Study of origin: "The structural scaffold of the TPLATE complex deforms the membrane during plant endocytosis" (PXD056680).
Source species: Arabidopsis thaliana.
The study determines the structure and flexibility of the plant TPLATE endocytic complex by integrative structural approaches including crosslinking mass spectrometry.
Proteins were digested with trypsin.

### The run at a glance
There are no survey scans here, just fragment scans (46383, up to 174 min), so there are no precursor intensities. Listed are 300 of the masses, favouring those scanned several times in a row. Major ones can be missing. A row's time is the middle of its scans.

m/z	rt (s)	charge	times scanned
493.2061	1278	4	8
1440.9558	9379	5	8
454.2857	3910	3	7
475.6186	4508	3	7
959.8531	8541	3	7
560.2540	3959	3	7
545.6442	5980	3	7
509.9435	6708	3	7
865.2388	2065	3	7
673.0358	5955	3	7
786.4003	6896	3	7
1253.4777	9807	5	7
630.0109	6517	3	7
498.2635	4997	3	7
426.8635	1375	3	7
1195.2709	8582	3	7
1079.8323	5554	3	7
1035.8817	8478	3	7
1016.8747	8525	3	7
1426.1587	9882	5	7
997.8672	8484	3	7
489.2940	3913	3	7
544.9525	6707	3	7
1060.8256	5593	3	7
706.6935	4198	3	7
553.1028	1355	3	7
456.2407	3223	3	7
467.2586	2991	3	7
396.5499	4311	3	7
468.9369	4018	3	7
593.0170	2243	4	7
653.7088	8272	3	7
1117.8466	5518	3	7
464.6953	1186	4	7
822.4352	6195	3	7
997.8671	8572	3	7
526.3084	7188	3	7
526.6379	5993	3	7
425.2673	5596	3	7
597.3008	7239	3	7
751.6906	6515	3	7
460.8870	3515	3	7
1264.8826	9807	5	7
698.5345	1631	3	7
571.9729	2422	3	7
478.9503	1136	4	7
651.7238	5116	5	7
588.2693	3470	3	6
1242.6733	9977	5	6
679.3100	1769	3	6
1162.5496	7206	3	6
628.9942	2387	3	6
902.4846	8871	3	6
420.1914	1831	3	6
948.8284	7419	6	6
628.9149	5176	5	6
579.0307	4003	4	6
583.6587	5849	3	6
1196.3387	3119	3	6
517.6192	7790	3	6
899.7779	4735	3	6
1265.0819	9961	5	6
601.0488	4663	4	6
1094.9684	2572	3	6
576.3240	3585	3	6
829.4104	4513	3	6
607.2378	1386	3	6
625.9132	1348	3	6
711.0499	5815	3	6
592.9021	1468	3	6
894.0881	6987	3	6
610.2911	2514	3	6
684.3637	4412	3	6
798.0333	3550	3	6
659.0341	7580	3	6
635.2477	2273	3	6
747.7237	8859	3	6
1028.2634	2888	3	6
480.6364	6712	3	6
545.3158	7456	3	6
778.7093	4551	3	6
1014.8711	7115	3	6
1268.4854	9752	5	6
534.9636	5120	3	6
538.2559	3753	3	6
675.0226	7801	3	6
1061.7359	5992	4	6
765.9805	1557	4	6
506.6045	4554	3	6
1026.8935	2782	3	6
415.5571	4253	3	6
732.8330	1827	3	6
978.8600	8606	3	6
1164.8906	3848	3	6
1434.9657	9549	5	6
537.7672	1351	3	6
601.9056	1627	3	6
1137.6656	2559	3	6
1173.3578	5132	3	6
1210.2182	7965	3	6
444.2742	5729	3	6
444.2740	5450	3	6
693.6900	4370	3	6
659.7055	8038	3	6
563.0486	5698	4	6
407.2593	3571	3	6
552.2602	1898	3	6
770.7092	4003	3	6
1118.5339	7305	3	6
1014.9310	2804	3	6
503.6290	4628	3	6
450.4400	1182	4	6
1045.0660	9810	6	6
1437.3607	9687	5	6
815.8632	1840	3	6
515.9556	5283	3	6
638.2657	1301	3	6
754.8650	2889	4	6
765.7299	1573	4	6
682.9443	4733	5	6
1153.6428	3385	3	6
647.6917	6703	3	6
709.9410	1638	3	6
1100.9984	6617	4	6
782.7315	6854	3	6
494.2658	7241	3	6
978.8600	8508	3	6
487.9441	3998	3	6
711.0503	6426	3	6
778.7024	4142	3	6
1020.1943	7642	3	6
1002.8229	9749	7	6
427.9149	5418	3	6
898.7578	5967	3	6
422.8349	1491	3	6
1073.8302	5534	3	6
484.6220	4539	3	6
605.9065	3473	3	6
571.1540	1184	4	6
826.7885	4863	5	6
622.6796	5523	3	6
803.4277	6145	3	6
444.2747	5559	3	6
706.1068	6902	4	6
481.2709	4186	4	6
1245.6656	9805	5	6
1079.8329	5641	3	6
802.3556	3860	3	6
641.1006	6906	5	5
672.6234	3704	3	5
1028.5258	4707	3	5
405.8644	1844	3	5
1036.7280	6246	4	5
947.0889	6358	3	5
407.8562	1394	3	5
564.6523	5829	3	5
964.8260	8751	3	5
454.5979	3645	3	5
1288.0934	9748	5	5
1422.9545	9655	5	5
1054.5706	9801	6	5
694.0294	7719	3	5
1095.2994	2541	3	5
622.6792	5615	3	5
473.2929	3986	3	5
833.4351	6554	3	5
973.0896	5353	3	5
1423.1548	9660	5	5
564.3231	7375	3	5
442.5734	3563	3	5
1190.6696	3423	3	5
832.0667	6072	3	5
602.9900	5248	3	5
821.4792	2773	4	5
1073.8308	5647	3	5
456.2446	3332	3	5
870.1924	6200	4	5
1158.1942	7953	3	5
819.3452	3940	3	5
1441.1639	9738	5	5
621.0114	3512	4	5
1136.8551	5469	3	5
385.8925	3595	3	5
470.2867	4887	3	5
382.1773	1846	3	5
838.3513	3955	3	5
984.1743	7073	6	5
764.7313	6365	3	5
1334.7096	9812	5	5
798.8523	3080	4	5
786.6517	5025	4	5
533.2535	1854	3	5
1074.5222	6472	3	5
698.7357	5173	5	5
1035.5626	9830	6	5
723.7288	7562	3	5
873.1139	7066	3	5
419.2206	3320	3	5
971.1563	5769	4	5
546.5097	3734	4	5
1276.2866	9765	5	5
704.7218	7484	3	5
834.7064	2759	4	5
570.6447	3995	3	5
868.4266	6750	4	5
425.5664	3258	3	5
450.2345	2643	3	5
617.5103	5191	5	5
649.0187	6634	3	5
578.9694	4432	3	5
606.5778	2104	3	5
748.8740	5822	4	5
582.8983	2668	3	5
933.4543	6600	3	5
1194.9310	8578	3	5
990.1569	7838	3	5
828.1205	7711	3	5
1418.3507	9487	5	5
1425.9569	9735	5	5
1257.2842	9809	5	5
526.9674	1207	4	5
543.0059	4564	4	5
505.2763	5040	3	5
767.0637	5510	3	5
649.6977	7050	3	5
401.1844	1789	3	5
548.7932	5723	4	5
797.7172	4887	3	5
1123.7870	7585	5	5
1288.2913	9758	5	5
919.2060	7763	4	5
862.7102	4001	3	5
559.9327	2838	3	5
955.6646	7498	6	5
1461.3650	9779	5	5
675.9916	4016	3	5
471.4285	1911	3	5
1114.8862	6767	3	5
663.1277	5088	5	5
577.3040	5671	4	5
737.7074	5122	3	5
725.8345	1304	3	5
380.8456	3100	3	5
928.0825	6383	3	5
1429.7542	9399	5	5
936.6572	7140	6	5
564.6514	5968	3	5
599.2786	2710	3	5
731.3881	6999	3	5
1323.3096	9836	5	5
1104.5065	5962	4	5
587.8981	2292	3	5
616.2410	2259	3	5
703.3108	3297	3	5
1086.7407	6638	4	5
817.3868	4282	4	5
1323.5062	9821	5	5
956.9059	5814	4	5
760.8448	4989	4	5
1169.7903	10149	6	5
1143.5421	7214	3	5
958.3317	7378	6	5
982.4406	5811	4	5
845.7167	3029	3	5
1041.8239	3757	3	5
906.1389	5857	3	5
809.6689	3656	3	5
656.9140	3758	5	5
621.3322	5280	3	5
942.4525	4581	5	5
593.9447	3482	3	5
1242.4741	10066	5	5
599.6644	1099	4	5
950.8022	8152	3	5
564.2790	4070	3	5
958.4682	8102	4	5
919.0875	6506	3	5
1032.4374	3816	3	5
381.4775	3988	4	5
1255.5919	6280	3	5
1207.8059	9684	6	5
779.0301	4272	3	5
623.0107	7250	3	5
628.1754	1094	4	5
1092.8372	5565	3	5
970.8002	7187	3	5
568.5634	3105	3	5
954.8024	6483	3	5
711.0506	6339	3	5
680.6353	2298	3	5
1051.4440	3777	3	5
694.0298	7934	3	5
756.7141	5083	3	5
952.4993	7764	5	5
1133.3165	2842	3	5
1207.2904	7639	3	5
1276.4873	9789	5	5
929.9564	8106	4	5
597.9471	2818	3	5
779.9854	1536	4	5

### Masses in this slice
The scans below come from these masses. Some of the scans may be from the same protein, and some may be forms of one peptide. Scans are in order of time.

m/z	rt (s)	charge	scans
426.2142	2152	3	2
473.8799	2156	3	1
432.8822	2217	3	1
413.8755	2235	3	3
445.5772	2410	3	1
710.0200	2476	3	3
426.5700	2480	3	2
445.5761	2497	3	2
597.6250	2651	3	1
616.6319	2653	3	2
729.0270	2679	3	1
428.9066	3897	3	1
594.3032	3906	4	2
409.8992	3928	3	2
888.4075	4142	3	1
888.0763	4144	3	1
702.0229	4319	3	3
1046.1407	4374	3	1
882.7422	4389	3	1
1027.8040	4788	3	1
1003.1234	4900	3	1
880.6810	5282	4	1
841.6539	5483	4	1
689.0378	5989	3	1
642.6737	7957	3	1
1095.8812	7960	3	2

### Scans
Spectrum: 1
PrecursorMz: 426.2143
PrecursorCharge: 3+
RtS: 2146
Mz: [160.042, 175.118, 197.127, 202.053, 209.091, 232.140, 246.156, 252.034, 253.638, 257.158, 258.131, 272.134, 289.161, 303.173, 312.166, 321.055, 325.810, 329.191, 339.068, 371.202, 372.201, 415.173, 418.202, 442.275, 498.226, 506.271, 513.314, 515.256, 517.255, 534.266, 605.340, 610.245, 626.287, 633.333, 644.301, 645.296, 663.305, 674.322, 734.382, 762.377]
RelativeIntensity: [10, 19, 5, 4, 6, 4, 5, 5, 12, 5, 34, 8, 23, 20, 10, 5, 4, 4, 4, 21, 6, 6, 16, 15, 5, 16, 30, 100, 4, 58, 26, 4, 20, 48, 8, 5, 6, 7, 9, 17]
Proposed peptide: VRDYVEPENR (0.99)
Peak identities: {"175.118": "y1", "258.131": "y4++", "272.134": "y2-NH3", "289.161": "y2", "371.202": "b3", "418.202": "y3", "498.226": "y4-NH3", "506.271": "a4", "515.256": "y4", "534.266": "b4", "605.340": "a5", "626.287": "y5-H2O", "633.333": "b5", "644.301": "y5", "734.382": "a6", "762.377": "b6"}

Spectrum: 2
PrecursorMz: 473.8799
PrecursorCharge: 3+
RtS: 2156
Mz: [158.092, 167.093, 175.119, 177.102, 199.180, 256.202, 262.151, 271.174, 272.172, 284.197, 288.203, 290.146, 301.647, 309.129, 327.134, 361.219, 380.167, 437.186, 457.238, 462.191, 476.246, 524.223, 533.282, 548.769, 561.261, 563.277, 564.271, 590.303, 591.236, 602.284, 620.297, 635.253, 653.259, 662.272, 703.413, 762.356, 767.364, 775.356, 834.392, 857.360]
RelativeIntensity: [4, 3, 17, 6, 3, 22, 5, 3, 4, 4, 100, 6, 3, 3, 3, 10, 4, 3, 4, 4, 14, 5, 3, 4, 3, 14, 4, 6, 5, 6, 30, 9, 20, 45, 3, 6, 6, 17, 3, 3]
Proposed peptide: NGHAGSEFGSDVSR (0.99)
Peak identities: {"158.092": "y1-NH3", "175.119": "y1", "262.151": "y2", "301.647": "y6-H2O++", "309.129": "b3", "327.134": "b7++", "361.219": "y3", "380.167": "b4", "437.186": "b5", "476.246": "y4", "524.223": "b6", "563.277": "y5", "602.284": "y6-H2O", "620.297": "y6", "635.253": "b7-H2O", "653.259": "b7", "767.364": "y7", "857.360": "b9"}

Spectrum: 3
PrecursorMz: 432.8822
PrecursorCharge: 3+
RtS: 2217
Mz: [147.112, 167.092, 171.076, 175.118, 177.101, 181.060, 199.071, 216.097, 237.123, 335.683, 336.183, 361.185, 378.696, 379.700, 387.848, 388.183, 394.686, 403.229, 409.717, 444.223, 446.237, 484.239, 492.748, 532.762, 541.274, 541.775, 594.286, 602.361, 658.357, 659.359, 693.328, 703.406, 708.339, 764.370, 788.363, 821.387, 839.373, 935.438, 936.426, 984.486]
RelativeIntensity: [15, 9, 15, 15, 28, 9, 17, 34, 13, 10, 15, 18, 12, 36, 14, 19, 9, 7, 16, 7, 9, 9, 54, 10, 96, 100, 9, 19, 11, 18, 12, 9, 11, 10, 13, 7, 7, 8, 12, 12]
Proposed peptide: TNPPVH[Carbamidomethyl]EFGNK (0.75)
Peak identities: {"147.112": "y1", "199.071": "b2-NH3", "216.097": "b2", "361.185": "y9+++", "394.686": "y6++", "444.223": "y7++", "484.239": "y8-NH3++", "492.748": "y8++", "532.762": "y9-NH3++", "541.274": "y9++", "541.775": "y9++ M+1", "594.286": "y5", "764.370": "internal-PPVH[Carbamidomethyl]EF", "788.363": "y6", "984.486": "y8"}

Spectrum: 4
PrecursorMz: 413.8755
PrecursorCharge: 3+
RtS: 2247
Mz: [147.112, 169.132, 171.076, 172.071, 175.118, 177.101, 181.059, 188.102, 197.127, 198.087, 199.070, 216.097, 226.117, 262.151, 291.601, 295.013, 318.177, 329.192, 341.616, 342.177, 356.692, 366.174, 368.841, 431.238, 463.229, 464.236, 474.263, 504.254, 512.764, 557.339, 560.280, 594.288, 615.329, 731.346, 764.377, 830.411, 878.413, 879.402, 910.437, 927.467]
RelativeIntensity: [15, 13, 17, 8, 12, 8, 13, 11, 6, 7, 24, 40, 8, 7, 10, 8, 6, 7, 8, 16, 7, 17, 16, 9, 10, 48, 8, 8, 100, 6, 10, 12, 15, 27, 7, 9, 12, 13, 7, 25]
Proposed peptide: TNPPVHEFGNK (0.99)
Peak identities: {"147.112": "y1", "169.132": "internal-PV-CO", "172.071": "internal-GN", "188.102": "a2", "197.127": "internal-PV", "198.087": "b2-H2O", "199.070": "b2-NH3", "216.097": "b2", "318.177": "y3", "342.177": "y9+++", "366.174": "y6++", "431.238": "internal-PPVH", "463.229": "internal-PVHE", "464.236": "y8++", "504.254": "y9-NH3++", "512.764": "y9++", "560.280": "internal-PPVHE", "594.288": "y5", "731.346": "y6", "830.411": "y7", "910.437": "y8-NH3", "927.467": "y8"}

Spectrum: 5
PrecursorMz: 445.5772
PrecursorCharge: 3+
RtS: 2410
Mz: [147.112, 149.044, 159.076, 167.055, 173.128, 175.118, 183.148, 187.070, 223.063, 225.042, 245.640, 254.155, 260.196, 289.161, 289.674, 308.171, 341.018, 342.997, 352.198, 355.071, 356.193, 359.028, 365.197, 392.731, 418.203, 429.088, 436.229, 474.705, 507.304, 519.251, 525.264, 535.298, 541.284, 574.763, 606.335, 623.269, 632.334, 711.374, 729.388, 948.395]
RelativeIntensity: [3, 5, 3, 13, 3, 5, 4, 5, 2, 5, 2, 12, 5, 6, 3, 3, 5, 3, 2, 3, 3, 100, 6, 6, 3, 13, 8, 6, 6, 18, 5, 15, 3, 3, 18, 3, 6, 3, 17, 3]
Proposed peptide: [Carbamidomethyl]-LHQVAPLTENR (0.40); else LH[Carbamidomethyl]QVAPLTENR (0.30)
The doubt is over which residue is modified.
Peak identities, assuming the first: {"175.118": "y1", "289.161": "y2", "308.171": "b2", "352.198": "b6++", "356.193": "y6-H2O++", "365.197": "y6++", "418.203": "y3", "436.229": "b3", "507.304": "a4", "519.251": "y4", "535.298": "b4", "606.335": "b5", "632.334": "y5", "711.374": "y6-H2O", "729.388": "y6"}

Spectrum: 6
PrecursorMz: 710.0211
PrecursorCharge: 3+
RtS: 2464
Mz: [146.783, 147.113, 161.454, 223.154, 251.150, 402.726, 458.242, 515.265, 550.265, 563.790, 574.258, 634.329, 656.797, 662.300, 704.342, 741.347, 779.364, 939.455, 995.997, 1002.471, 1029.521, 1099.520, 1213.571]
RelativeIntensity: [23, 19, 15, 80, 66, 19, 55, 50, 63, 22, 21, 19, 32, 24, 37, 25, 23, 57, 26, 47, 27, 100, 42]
Proposed peptide: HILATNHQNPPQADDTEVK (0.90)
Peak identities: {"147.113": "y1", "223.154": "a2", "251.150": "b2", "458.242": "b8++", "515.265": "b9++", "550.265": "y10++", "563.790": "b10++", "704.342": "prec-NH3+++", "939.455": "y17++", "995.997": "y18++", "1002.471": "y9", "1029.521": "b9", "1099.520": "y10", "1213.571": "y11"}

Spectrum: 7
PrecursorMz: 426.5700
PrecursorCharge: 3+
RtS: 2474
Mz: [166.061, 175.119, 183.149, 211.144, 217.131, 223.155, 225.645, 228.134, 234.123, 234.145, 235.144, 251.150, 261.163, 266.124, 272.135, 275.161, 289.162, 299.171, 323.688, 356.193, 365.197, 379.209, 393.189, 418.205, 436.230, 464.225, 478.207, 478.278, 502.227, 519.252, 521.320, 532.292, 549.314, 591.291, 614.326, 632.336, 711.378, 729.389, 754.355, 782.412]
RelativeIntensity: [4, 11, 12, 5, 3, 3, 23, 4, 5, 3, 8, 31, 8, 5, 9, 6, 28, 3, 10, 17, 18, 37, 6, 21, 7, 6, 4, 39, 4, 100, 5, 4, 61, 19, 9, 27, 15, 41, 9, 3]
Proposed peptide: LHQVAPLTENR (0.99)
Peak identities: {"175.119": "y1", "183.149": "internal-PL-CO", "211.144": "internal-PL", "223.155": "a2", "228.134": "internal-QV", "251.150": "b2", "266.124": "internal-HQ", "272.135": "y2-NH3", "275.161": "b5++", "289.162": "y2", "299.171": "internal-QVA", "323.688": "b6++", "356.193": "y6-H2O++", "365.197": "y6++", "379.209": "b3", "418.205": "y3", "436.230": "internal-HQVA", "478.278": "b4", "502.227": "y4-NH3", "519.252": "y4", "521.320": "a5", "532.292": "b5-NH3", "549.314": "b5", "614.326": "y5-H2O", "632.336": "y5", "711.378": "y6-H2O", "729.389": "y6", "782.412": "y7-H2O"}

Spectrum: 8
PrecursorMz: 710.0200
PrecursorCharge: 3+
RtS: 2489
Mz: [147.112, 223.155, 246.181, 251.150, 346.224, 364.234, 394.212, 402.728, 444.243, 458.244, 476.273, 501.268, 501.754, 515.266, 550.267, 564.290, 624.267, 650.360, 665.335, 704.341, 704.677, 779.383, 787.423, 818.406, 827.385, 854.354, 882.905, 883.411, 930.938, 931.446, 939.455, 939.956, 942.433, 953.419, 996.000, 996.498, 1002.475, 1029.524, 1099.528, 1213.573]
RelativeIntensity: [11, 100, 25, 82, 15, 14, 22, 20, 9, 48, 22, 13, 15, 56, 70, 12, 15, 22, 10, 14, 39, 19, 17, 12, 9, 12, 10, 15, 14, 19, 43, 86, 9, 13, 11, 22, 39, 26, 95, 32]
Same precursor as scan 6 and at about the same time. Shared peaks include that scan's b9++, y1, y9, y10, y10++, y11, y17++ and y18++.
Proposed peptide: HILATNHQNPPQADDTEVK (0.99)
Peak identities: {"147.112": "y1", "223.155": "a2", "246.181": "y2", "251.150": "b2", "346.224": "b3-H2O", "364.234": "b3", "394.212": "b7++", "458.244": "b8++", "476.273": "y4", "515.266": "b9++", "550.267": "y10++", "624.267": "internal-PPQADD", "650.360": "b6", "704.341": "prec-NH3+++", "787.423": "b7", "882.905": "y16++", "883.411": "y16++ M+1", "930.938": "y17-NH3++", "931.446": "y17-NH3++ M+1", "939.455": "y17++", "939.956": "y17++ M+1", "996.000": "y18++", "996.498": "y18++ M+1", "1002.475": "y9", "1029.524": "b9", "1099.528": "y10", "1213.573": "y11"}

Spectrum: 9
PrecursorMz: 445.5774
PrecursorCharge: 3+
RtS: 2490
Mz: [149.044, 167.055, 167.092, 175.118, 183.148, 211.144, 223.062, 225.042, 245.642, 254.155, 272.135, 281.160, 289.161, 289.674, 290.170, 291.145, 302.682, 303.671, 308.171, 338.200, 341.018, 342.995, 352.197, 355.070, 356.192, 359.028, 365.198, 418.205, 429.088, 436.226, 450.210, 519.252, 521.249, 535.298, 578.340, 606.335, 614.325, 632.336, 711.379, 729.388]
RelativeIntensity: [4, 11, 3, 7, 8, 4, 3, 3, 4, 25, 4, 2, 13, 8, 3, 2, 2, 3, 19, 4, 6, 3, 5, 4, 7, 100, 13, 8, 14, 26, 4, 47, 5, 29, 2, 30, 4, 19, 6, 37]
Proposed peptide: LH[Carbamidomethyl]QVAPLTENR (0.35); else [Carbamidomethyl]-LHQVAPLTENR (0.35)
The doubt is over which residue is modified.
Peak identities, assuming the first: {"175.118": "y1", "183.148": "internal-PL-CO", "211.144": "internal-PL", "272.135": "y2-NH3", "289.161": "y2", "303.671": "b5++", "308.171": "b2", "352.197": "b6++", "356.192": "y6-H2O++", "365.198": "y6++", "418.205": "y3", "436.226": "b3", "519.252": "y4", "535.298": "b4", "578.340": "a5", "606.335": "b5", "614.325": "y5-H2O", "632.336": "y5", "711.379": "y6-H2O", "729.388": "y6"}

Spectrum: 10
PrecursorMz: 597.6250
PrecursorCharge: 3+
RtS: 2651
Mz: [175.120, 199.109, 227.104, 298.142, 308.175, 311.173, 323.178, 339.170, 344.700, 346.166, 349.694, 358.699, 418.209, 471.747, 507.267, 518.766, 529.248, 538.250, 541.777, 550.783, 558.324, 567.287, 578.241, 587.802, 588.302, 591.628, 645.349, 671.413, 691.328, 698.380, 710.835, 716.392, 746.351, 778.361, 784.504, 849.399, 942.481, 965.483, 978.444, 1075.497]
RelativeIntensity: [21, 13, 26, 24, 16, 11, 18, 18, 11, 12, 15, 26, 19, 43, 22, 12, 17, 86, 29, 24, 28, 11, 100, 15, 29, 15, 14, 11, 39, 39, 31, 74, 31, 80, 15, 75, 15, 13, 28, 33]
Proposed peptide: LGHIHSAPEASLC[Carbamidomethyl]QDR (0.99)
Peak identities: {"175.120": "y1", "199.109": "internal-PE-CO", "227.104": "internal-PE", "298.142": "internal-APE", "308.175": "b3", "323.178": "b6++", "346.166": "y5++", "349.694": "b7-H2O++", "358.699": "b7++", "418.209": "y3", "471.747": "b9++", "507.267": "b10++", "529.248": "y9-H2O++", "538.250": "y9++", "541.777": "b11-H2O++", "550.783": "b11++", "558.324": "b5", "578.241": "y4", "591.628": "prec-H2O+++", "645.349": "b6", "691.328": "y5", "698.380": "b7-H2O", "716.392": "b7", "778.361": "y6", "849.399": "y7", "942.481": "b9", "978.444": "y8", "1075.497": "y9"}

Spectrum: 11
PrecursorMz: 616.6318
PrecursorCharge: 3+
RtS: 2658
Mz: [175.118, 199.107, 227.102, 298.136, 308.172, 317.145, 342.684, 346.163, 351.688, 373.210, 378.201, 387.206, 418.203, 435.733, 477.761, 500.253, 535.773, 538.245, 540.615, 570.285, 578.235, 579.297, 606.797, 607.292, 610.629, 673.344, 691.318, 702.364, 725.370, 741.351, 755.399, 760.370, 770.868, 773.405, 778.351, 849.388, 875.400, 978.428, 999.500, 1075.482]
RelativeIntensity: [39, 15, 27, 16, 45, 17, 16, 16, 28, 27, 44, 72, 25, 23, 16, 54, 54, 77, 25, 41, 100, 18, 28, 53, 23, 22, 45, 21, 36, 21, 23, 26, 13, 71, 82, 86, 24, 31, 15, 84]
Relative to scan 10, the neutral mass is about 57.02 Da heavier. Shared peaks include that scan's y4, y5, y5++, y6, y7, y8, y9 and y9++. Shifted by that mass, divided by the ion's charge: scan 10's b6 to 702.364, b6++ to 351.688, b7 to 773.405, b7++ to 387.206, b9 to 999.500.
Proposed peptide: LGHIH[Carbamidomethyl]SAPEASLC[Carbamidomethyl]QDR (0.60); else LGH[Carbamidomethyl]IHSAPEASLC[Carbamidomethyl]QDR (0.05)
The doubt is over which residue is modified.
Peak identities, assuming the first: {"175.118": "y1", "199.107": "internal-PE-CO", "227.102": "internal-PE", "308.172": "b3", "342.684": "b6-H2O++", "346.163": "y5++", "351.688": "b6++", "378.201": "b7-H2O++", "387.206": "b7++", "418.203": "y3", "435.733": "b8++", "500.253": "b9++", "535.773": "b10++", "538.245": "y9++", "570.285": "b11-H2O++", "578.235": "y4", "610.629": "prec-H2O+++", "691.318": "y5", "702.364": "b6", "755.399": "b7-H2O", "770.868": "y13++", "773.405": "b7", "778.351": "y6", "849.388": "y7", "978.428": "y8", "999.500": "b9", "1075.482": "y9"}

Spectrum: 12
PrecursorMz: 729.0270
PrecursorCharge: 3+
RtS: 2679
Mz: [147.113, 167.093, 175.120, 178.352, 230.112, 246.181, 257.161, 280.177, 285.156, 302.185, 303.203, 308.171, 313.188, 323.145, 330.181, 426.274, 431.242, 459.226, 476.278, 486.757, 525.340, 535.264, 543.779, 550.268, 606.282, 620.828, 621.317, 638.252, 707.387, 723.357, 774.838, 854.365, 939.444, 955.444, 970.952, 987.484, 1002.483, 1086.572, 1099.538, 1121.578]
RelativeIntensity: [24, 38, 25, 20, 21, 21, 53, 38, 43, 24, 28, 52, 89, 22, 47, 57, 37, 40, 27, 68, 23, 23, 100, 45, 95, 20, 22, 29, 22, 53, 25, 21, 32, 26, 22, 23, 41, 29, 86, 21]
Proposed peptide: H[Carbamidomethyl]ILATNHQNPPQADDTEVK (0.35); else [Carbamidomethyl]-HILATNHQNPPQADDTEVK (0.05)
The doubt is over which residue is modified.
Peak identities, assuming the first: {"147.113": "y1", "167.093": "a1", "246.181": "y2", "280.177": "a2", "308.171": "b2", "476.278": "y4", "486.757": "b8++", "535.264": "b9-NH3++", "543.779": "b9++", "550.268": "y10++", "707.387": "b6", "723.357": "prec-NH3+++", "939.444": "y17++", "987.484": "y18-NH3++", "1002.483": "y9", "1099.538": "y10"}

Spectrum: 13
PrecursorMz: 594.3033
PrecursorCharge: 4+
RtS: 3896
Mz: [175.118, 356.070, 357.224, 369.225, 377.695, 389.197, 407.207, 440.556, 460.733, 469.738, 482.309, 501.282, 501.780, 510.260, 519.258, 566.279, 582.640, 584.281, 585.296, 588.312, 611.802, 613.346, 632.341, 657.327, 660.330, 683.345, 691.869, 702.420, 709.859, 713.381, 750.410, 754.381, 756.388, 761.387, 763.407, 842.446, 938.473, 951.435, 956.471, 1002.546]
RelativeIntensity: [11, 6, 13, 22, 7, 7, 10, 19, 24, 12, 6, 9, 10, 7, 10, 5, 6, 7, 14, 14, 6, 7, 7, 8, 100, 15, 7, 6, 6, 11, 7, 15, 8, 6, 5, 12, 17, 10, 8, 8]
Proposed peptide: NREPSVATTVPSQDAAHMLPPR (0.99)
Peak identities: {"175.118": "y1", "369.225": "y3", "377.695": "b7++", "440.556": "y12+++", "469.738": "b9-H2O++", "482.309": "y4", "584.281": "b5", "611.802": "y11++", "613.346": "y5", "660.330": "y12++", "683.345": "b6", "709.859": "y13++", "750.410": "y6", "754.381": "b7", "938.473": "b9-H2O", "956.471": "b9"}

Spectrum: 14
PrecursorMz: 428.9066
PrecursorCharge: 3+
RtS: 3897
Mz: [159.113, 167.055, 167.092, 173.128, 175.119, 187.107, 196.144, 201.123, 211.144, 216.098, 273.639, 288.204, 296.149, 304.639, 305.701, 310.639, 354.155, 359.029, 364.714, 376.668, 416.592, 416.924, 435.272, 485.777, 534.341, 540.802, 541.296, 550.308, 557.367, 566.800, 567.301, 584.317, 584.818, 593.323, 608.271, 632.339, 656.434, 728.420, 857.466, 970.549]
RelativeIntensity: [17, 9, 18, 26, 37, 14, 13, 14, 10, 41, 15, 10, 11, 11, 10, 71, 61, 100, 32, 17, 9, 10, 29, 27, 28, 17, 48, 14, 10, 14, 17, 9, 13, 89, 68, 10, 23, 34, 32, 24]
Proposed peptide: VSQLEH[Carbamidomethyl]VFIR (0.90)
Peak identities: {"159.113": "a2", "175.119": "y1", "187.107": "b2", "216.098": "internal-SQ", "288.204": "y2", "364.714": "y5++", "435.272": "y3", "485.777": "y7++", "534.341": "y4", "540.802": "y8-H2O++", "541.296": "y8-NH3++", "584.317": "y9-H2O++", "593.323": "y9++", "728.420": "y5", "857.466": "y6", "970.549": "y7"}

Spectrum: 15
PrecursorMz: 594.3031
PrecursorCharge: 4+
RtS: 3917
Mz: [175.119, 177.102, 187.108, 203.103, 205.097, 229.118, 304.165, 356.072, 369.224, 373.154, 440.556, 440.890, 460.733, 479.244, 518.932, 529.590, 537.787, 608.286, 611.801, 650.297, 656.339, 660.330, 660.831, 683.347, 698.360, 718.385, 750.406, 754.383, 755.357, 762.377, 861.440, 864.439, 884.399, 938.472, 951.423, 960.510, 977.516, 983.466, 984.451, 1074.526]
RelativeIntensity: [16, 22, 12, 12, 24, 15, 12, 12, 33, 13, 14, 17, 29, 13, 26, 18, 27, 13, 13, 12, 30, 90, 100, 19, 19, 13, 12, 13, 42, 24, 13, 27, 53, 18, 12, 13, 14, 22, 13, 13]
The same precursor as scan 13 and at about the same time. The peaks in common include scan 13's b6, b7, y1, y3, y6, y11++, y12++ and y12+++.
Proposed peptide: NREPSVATTVPSQDAAHMLPPR (0.90)
Peak identities: {"175.119": "y1", "369.224": "y3", "440.556": "y12+++", "440.890": "y12+++ M+1", "479.244": "internal-HMLP", "611.801": "y11++", "660.330": "y12++", "660.831": "y12++ M+1", "683.347": "b6", "750.406": "y6", "754.383": "b7", "938.472": "b9-H2O"}

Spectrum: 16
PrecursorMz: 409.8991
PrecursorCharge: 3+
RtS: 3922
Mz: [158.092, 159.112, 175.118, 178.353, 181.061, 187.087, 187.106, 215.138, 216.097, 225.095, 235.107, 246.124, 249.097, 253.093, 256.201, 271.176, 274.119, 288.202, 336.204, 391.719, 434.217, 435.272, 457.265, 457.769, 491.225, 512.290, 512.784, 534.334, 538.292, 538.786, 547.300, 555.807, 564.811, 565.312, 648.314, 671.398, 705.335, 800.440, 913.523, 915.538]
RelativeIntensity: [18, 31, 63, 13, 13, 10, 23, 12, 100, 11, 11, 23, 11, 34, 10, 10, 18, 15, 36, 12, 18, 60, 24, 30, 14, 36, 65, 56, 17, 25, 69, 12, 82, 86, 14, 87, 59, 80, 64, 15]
Relative to scan 14, this peptide measures about 57.02 Da lighter. Shared peaks include that scan's b2, y1, y2, y3 and y4. Shifted by that mass, divided by the ion's charge: that scan's y5 to 671.398, y5++ to 336.204, y6 to 800.440, y7 to 913.523, y7++ to 457.265.
Proposed peptide: VSQLEHVFIR (0.99)
Peak identities: {"158.092": "y1-NH3", "159.112": "a2", "175.118": "y1", "187.106": "b2", "216.097": "internal-SQ", "271.176": "y2-NH3", "288.202": "y2", "336.204": "y5++", "391.719": "y6-H2O++", "435.272": "y3", "457.265": "y7++", "512.290": "y8-H2O++", "512.784": "y8-NH3++", "534.334": "y4", "555.807": "y9-H2O++", "564.811": "y9++", "565.312": "y9++ M+1", "671.398": "y5", "800.440": "y6", "913.523": "y7"}

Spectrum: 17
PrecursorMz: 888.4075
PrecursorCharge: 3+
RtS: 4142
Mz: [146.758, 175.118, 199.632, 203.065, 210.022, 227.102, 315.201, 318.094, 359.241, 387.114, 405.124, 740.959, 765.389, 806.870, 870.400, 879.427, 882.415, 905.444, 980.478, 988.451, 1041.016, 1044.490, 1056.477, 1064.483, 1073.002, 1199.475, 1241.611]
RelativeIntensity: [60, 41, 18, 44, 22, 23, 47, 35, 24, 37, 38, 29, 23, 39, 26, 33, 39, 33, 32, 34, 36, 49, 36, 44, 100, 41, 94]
Proposed peptide: SDDSLGSQFLM[Oxidation]SHPQASTGQQEPAK via the M+1 peak (0.90)
Peak identities: {"203.065": "b2", "227.102": "internal-EP", "315.201": "y3", "318.094": "b3", "387.114": "b4-H2O", "405.124": "b4", "806.870": "y15++", "1044.490": "y19++", "1064.483": "y20-NH3++", "1073.002": "y20++", "1241.611": "y12"}

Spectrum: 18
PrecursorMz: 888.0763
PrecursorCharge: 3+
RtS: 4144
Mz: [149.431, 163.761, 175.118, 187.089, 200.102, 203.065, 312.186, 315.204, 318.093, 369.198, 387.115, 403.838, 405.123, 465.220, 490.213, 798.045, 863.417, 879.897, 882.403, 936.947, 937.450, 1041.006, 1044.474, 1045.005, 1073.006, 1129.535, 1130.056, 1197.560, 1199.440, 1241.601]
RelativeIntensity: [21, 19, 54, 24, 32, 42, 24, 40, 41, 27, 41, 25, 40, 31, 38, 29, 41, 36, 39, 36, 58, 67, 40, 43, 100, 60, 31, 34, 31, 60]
Proposed peptide: SDDSLGSQFLM[Oxidation]SHPQASTGQQEPAK (0.90)
Peak identities: {"200.102": "internal-QA", "203.065": "b2", "315.204": "y3", "318.093": "b3", "387.115": "b4-H2O", "405.123": "b4", "863.417": "y16++", "882.403": "prec-NH3+++", "936.947": "y17++", "937.450": "y17++ M+1", "1041.006": "y20-CH4SO++", "1044.474": "y19++", "1073.006": "y20++", "1129.535": "y21++", "1241.601": "y12"}

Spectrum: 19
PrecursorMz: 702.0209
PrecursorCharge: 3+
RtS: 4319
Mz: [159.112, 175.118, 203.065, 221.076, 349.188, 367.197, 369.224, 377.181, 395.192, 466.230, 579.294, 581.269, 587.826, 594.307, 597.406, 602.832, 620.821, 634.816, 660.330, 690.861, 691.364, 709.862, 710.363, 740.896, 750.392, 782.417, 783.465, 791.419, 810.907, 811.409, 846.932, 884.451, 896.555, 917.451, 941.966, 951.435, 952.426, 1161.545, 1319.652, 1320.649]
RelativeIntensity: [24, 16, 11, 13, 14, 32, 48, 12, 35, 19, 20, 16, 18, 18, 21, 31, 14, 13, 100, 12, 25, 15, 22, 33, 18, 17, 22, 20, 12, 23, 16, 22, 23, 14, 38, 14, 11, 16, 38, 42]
Against scan 15, the neutral mass is about 270.14 Da lighter. Shared peaks include that scan's y1, y3 and y12++.
Proposed peptide: EPSVATTVPSQDAAHMLPPR (0.90)
Peak identities: {"175.118": "y1", "367.197": "y6-NH3++", "369.224": "y3", "395.192": "b4-H2O", "466.230": "b5-H2O", "660.330": "y12++", "709.862": "y13++", "710.363": "y13++ M+1", "810.907": "y15++", "811.409": "y15++ M+1", "1319.652": "y12", "1320.649": "y12 M+1"}

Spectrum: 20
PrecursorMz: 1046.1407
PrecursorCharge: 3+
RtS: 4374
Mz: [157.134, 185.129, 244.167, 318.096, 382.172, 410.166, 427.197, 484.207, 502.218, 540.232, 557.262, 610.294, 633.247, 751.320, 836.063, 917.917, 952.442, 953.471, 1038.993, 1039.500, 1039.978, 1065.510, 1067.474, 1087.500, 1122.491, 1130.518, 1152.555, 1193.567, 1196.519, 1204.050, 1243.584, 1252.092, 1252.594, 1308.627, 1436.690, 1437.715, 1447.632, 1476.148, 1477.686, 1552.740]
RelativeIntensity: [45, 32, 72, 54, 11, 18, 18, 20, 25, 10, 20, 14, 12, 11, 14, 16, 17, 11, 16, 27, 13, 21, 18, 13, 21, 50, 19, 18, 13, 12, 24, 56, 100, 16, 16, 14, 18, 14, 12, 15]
Proposed peptide: ALSDDMPSGANPYQHDGAGVSLNVENHDPK via the M+1 peak (0.85)
Peak identities: {"157.134": "a2", "185.129": "b2", "244.167": "y2", "318.096": "internal-SDD", "427.197": "internal-PSGAN", "484.207": "b5-H2O", "502.218": "b5", "610.294": "y5", "633.247": "b6", "952.442": "y8", "1038.993": "y19++", "1039.500": "y19++ M+1", "1087.500": "y20-NH3++", "1152.555": "y10", "1243.584": "y24-NH3++", "1252.092": "y24++", "1252.594": "y24++ M+1", "1436.690": "y14", "1447.632": "b14", "1476.148": "y28++"}

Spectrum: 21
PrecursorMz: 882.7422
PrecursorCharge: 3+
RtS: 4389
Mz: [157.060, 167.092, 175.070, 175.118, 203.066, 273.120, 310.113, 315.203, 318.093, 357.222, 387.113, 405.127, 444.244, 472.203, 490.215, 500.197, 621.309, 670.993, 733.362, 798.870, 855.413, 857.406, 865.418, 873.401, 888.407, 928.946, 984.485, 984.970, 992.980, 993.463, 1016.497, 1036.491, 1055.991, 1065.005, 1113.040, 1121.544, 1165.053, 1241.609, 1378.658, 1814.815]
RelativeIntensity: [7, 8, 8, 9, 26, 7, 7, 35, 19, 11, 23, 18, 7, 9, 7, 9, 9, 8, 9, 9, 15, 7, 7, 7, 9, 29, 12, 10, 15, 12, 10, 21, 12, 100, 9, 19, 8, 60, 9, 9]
Relative to scan 18, the neutral mass is about 16.00 Da lighter. Shared peaks include scan 18's b2, b3, b4, y3 and y12. Shifted by that mass, divided by the ion's charge: that scan's y16++ to 855.413, y17++ to 928.946, y19++ to 1036.491, y20++ to 1065.005, y21++ to 1121.544.
Proposed peptide: SDDSLGSQFLMSHPQASTGQQEPAK (0.99)
Peak identities: {"175.070": "a2", "203.066": "b2", "273.120": "internal-GSQ", "315.203": "y3", "318.093": "b3", "387.113": "b4-H2O", "405.127": "b4", "444.244": "y4", "500.197": "b5-H2O", "621.309": "y12++", "733.362": "y14++", "798.870": "y15++", "855.413": "y16++", "928.946": "y17++", "992.980": "y18++", "1016.497": "y10", "1036.491": "y19++", "1055.991": "y20-H2O++", "1065.005": "y20++", "1113.040": "y21-NH3++", "1121.544": "y21++", "1165.053": "y22++", "1241.609": "y12", "1378.658": "y13"}

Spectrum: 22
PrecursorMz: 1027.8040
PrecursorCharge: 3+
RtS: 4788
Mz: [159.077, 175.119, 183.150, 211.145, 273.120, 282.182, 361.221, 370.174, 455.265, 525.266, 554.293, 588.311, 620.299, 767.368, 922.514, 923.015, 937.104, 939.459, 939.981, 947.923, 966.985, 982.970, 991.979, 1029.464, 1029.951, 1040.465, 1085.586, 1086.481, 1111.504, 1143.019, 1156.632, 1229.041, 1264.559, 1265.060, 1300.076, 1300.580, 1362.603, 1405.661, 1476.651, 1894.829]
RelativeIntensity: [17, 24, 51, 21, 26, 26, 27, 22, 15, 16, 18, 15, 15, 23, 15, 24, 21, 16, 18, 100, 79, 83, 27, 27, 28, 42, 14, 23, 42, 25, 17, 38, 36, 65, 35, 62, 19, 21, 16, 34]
Relative to scan 2, the neutral mass is about 1661.77 Da heavier. Recurring here: that scan's y1, y3, y6 and y7.
Proposed peptide: SANPIAAGDINYPTGYNGH[Carbamidomethyl]AGSEFGSDVSR (0.75)
Peak identities: {"159.077": "b2", "175.119": "y1", "183.150": "internal-PI-CO", "211.145": "internal-PI", "273.120": "b3", "282.182": "internal-PIA", "361.221": "y3", "370.174": "b4", "525.266": "internal-PIAAGD", "554.293": "b6", "620.299": "y6", "767.368": "y7", "937.104": "y27+++", "947.923": "y18++", "1029.464": "y19++", "1040.465": "y10", "1086.481": "y20++", "1111.504": "y11", "1143.019": "y21++", "1229.041": "y23++", "1264.559": "y24++", "1265.060": "y24++ M+1", "1300.076": "y25++", "1300.580": "y25++ M+1", "1362.603": "y13", "1476.651": "y14", "1894.829": "y18"}

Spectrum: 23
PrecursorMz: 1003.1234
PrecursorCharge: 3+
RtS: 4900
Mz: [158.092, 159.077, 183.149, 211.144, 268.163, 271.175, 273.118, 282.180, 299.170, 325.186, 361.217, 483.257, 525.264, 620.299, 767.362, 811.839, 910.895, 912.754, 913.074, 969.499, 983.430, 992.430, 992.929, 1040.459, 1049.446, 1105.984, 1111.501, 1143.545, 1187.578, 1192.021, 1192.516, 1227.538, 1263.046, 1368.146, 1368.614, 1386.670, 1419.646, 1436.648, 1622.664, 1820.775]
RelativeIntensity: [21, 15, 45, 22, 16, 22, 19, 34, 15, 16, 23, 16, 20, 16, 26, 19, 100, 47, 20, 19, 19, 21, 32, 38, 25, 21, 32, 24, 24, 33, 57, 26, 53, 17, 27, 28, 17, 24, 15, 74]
Against scan 2, the neutral mass is about 1587.73 Da heavier. The peaks in common include scan 2's y3, y6 and y7.
Proposed peptide: SANPIAAGDINYPTGYN[Ammonia-loss]GHAGSEFGSDVSR (0.70)
Peak identities: {"158.092": "y1-NH3", "159.077": "b2", "183.149": "internal-PI-CO", "211.144": "internal-PI", "273.118": "b3", "282.180": "internal-PIA", "325.186": "internal-NPI", "361.217": "y3", "483.257": "b5", "525.264": "internal-PIAAGD", "620.299": "y6", "767.362": "y7", "811.839": "y16++", "910.895": "y18++", "983.430": "y9", "992.430": "y19++", "992.929": "y19++ M+1", "1040.459": "y10", "1049.446": "y20++", "1105.984": "y21++", "1111.501": "y11", "1187.578": "b12", "1192.021": "y23++", "1192.516": "y23++ M+1", "1227.538": "y24++", "1263.046": "y25++", "1368.146": "y27++", "1622.664": "y16", "1820.775": "y18"}

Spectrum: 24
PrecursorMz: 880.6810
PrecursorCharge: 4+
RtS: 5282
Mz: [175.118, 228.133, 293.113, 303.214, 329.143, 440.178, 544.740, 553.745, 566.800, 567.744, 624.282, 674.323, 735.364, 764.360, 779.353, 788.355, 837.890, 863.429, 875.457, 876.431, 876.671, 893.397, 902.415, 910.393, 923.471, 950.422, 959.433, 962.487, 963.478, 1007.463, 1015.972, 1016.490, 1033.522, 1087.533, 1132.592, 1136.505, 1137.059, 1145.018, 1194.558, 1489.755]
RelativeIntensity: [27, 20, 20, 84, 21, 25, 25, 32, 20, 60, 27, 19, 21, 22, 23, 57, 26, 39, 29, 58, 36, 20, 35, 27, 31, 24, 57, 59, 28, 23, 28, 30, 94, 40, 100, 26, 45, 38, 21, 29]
Proposed peptide: EAAGISHEDSHIVNDVENISGNVVASNETLDKR (0.99)
Peak identities: {"175.118": "y1", "228.133": "internal-NI", "303.214": "y2", "329.143": "b4", "566.800": "y10++", "567.744": "b11++", "624.282": "b12++", "779.353": "b15-H2O++", "788.355": "b15++", "837.890": "b16++", "875.457": "y7", "876.431": "prec-NH3++++", "893.397": "b17-H2O++", "902.415": "b17++", "910.393": "b9", "923.471": "y17++", "950.422": "b18-H2O++", "959.433": "b18++", "962.487": "y8", "1007.463": "b19-NH3++", "1015.972": "b19++", "1016.490": "y9-NH3", "1033.522": "y9", "1087.533": "y20++", "1132.592": "y10", "1136.505": "b22-NH3++", "1137.059": "y21++", "1145.018": "b22++", "1194.558": "b23++", "1489.755": "y14"}

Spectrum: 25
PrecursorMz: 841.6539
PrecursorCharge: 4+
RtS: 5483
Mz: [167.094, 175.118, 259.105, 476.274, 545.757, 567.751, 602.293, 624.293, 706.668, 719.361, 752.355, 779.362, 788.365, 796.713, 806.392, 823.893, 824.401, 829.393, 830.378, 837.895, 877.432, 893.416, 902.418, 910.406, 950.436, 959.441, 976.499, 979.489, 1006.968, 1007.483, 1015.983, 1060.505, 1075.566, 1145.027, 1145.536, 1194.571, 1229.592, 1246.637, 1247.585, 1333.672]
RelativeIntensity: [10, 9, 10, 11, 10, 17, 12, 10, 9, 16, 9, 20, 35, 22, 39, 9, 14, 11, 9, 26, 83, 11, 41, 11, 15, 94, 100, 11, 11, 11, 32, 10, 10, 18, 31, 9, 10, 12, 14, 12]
Compared with scan 24, the neutral mass is about 156.11 Da lighter. The peaks in common include scan 24's b12++, b15++, b16++, b17++, b18++, b19++, b22++ and b23++. Moved by the same mass: scan 24's y7 to 719.361 (y6 here), y8 to 806.392 (y7 here), y9 to 877.432 (y8 here), y10 to 976.499 (y9 here), y14 to 1333.672 (y13 here).
Proposed peptide: EAAGISHEDSHIVNDVENISGNVVASNETLDK (0.90)
Peak identities: {"259.105": "internal-SGN", "476.274": "y4", "567.751": "b11++", "624.293": "b12++", "706.668": "b20+++", "719.361": "y6", "779.362": "b15-H2O++", "788.365": "b15++", "796.713": "b23+++", "806.392": "y7", "829.393": "b16-NH3++", "837.895": "b16++", "877.432": "y8", "893.416": "b17-H2O++", "902.418": "b17++", "910.406": "b9", "950.436": "b18-H2O++", "959.441": "b18++", "976.499": "y9", "1006.968": "b19-H2O++", "1015.983": "b19++", "1075.566": "y10", "1145.027": "b22++", "1145.536": "b22++ M+1", "1194.571": "b23++", "1246.637": "y12", "1247.585": "b12", "1333.672": "y13"}

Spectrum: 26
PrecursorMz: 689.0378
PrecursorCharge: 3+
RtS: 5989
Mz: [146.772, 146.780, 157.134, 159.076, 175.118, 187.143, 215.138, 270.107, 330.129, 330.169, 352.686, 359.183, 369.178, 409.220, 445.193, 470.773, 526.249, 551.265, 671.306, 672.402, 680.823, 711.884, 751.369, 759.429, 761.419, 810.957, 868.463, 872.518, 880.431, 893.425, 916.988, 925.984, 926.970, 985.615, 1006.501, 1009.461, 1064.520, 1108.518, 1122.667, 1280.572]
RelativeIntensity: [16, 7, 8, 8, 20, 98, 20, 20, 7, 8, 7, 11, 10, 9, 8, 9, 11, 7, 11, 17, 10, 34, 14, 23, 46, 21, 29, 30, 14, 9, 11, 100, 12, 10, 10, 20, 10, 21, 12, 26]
Proposed peptide: TLDDVVGQDHLLSPSSLLR (0.99)
Peak identities: {"175.118": "y1", "187.143": "a2", "215.138": "b2", "330.129": "internal-DDV", "330.169": "b3", "445.193": "b4", "526.249": "b5-H2O", "672.402": "y6", "711.884": "y13++", "759.429": "y7", "761.419": "y14++", "810.957": "y15++", "868.463": "y16++", "872.518": "y8", "880.431": "b17-H2O++", "916.988": "y17-H2O++", "925.984": "y17++", "985.615": "y9", "1122.667": "y10"}

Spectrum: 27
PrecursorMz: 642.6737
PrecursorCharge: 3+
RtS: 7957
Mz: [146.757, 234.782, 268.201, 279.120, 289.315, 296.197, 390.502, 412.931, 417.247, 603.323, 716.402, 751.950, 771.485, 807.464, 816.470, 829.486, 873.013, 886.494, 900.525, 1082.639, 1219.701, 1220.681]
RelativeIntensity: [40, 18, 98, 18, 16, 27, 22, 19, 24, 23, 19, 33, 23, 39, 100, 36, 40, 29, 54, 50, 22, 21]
Proposed peptide: MFLFSVSDLDGALLGVNK (0.60)
Peak identities: {"279.120": "b2", "417.247": "y4", "771.485": "y8", "886.494": "y9"}

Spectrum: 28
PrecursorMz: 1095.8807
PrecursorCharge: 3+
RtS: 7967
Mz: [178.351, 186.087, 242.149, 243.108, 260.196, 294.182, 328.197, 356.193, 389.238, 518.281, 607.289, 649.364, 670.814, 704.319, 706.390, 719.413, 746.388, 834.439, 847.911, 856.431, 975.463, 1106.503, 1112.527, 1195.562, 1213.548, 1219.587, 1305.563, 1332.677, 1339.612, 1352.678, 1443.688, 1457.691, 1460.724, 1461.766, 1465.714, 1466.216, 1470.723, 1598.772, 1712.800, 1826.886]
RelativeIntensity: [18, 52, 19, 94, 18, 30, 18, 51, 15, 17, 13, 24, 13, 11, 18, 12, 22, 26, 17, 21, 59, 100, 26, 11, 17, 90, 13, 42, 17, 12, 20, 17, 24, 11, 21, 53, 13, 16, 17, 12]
Proposed peptide: NAGLPPVGPSLADYDTSGLQIIMNDDLEELK (0.99)
Peak identities: {"186.087": "b2", "242.149": "internal-LQ", "243.108": "b3", "260.196": "y2", "294.182": "internal-PPV", "328.197": "a4", "356.193": "b4", "389.238": "y3", "518.281": "y4", "649.364": "b7", "706.390": "b8", "746.388": "y6", "975.463": "y8", "1106.503": "y9", "1219.587": "y10", "1332.677": "y11", "1352.678": "b14", "1443.688": "y12-NH3", "1460.724": "y12", "1465.714": "y27++", "1466.216": "y27++ M+1", "1712.800": "b18"}

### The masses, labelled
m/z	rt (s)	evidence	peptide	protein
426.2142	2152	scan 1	VRDYVEPENR	Protein kinase domain-containing protein (A0A5S9UQU0)
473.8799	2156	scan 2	NGHAGSEFGSDVSR	Protein kinase domain-containing protein (A0A5S9UQU0)
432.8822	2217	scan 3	TNPPVH[Carbamidomethyl]EFGNK (uncertain)	Protein kinase domain-containing protein (A0A5S9UQU0), if the peptide is right
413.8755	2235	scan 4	TNPPVHEFGNK	Protein kinase domain-containing protein (A0A5S9UQU0)
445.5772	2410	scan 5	[Carbamidomethyl]-LHQVAPLTENR (only a guess)	Protein kinase domain-containing protein (A0A5S9UQU0), if the peptide is right
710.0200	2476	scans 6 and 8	HILATNHQNPPQADDTEVK	Protein kinase domain-containing protein (A0A5S9UQU0)
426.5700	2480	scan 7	LHQVAPLTENR	Protein kinase domain-containing protein (A0A5S9UQU0)
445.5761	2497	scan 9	LH[Carbamidomethyl]QVAPLTENR (only a guess)	Protein kinase domain-containing protein (A0A5S9UQU0), if the peptide is right
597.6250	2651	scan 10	LGHIHSAPEASLC[Carbamidomethyl]QDR	Protein kinase domain-containing protein (A0A5S9UQU0)
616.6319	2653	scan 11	LGHIH[Carbamidomethyl]SAPEASLC[Carbamidomethyl]QDR (uncertain)	Protein kinase domain-containing protein (A0A5S9UQU0), if the peptide is right
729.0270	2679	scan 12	H[Carbamidomethyl]ILATNHQNPPQADDTEVK (only a guess)	Protein kinase domain-containing protein (A0A5S9UQU0), if the peptide is right
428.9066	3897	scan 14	VSQLEH[Carbamidomethyl]VFIR	SMD3B (or a close relative)
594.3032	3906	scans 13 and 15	NREPSVATTVPSQDAAHMLPPR	Protein kinase domain-containing protein (A0A5S9UQU0)
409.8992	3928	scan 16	VSQLEHVFIR	SMD3B (or a close relative)
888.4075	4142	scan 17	SDDSLGSQFLM[Oxidation]SHPQASTGQQEPAK via the M+1 peak	Protein kinase domain-containing protein (A0A5S9UQU0)
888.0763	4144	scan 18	SDDSLGSQFLM[Oxidation]SHPQASTGQQEPAK	Protein kinase domain-containing protein (A0A5S9UQU0)
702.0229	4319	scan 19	EPSVATTVPSQDAAHMLPPR	Protein kinase domain-containing protein (A0A5S9UQU0)
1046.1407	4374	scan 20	ALSDDMPSGANPYQHDGAGVSLNVENHDPK via the M+1 peak	Protein kinase domain-containing protein (A0A5S9UQU0)
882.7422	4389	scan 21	SDDSLGSQFLMSHPQASTGQQEPAK	Protein kinase domain-containing protein (A0A5S9UQU0)
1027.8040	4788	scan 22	SANPIAAGDINYPTGYNGH[Carbamidomethyl]AGSEFGSDVSR (uncertain)	Protein kinase domain-containing protein (A0A5S9UQU0), if the peptide is right
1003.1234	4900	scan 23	SANPIAAGDINYPTGYN[Ammonia-loss]GHAGSEFGSDVSR (uncertain)	Protein kinase domain-containing protein (A0A5S9UQU0), if the peptide is right
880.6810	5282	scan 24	EAAGISHEDSHIVNDVENISGNVVASNETLDKR	Protein kinase domain-containing protein (A0A5S9UQU0)
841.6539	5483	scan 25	EAAGISHEDSHIVNDVENISGNVVASNETLDK	Protein kinase domain-containing protein (A0A5S9UQU0)
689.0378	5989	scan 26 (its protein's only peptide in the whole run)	TLDDVVGQDHLLSPSSLLR	AAA-type ATPase family protein (O48696) (rests on one peptide)
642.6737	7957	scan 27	MFLFSVSDLDGALLGVNK (uncertain)	Protein kinase domain-containing protein (A0A5S9UQU0), if the peptide is right
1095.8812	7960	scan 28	NAGLPPVGPSLADYDTSGLQIIMNDDLEELK	Protein kinase domain-containing protein (A0A5S9UQU0)

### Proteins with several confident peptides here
- Scans 1, 2, 4, 6, 7, 8, 10, 13, 15, 17, 18, 19, 20, 21, 24, 25 and 28: 13 peptides of Protein kinase domain-containing protein (At1g16270, A0A5S9UQU0). These scans cover residues 91-104, 118-144, 476-526, 611-668, 722-751, 791-801 and 837-867 of its 1147 residues. Scans 3, 5, 9, 11, 12, 22, 23 and 27 may belong here too.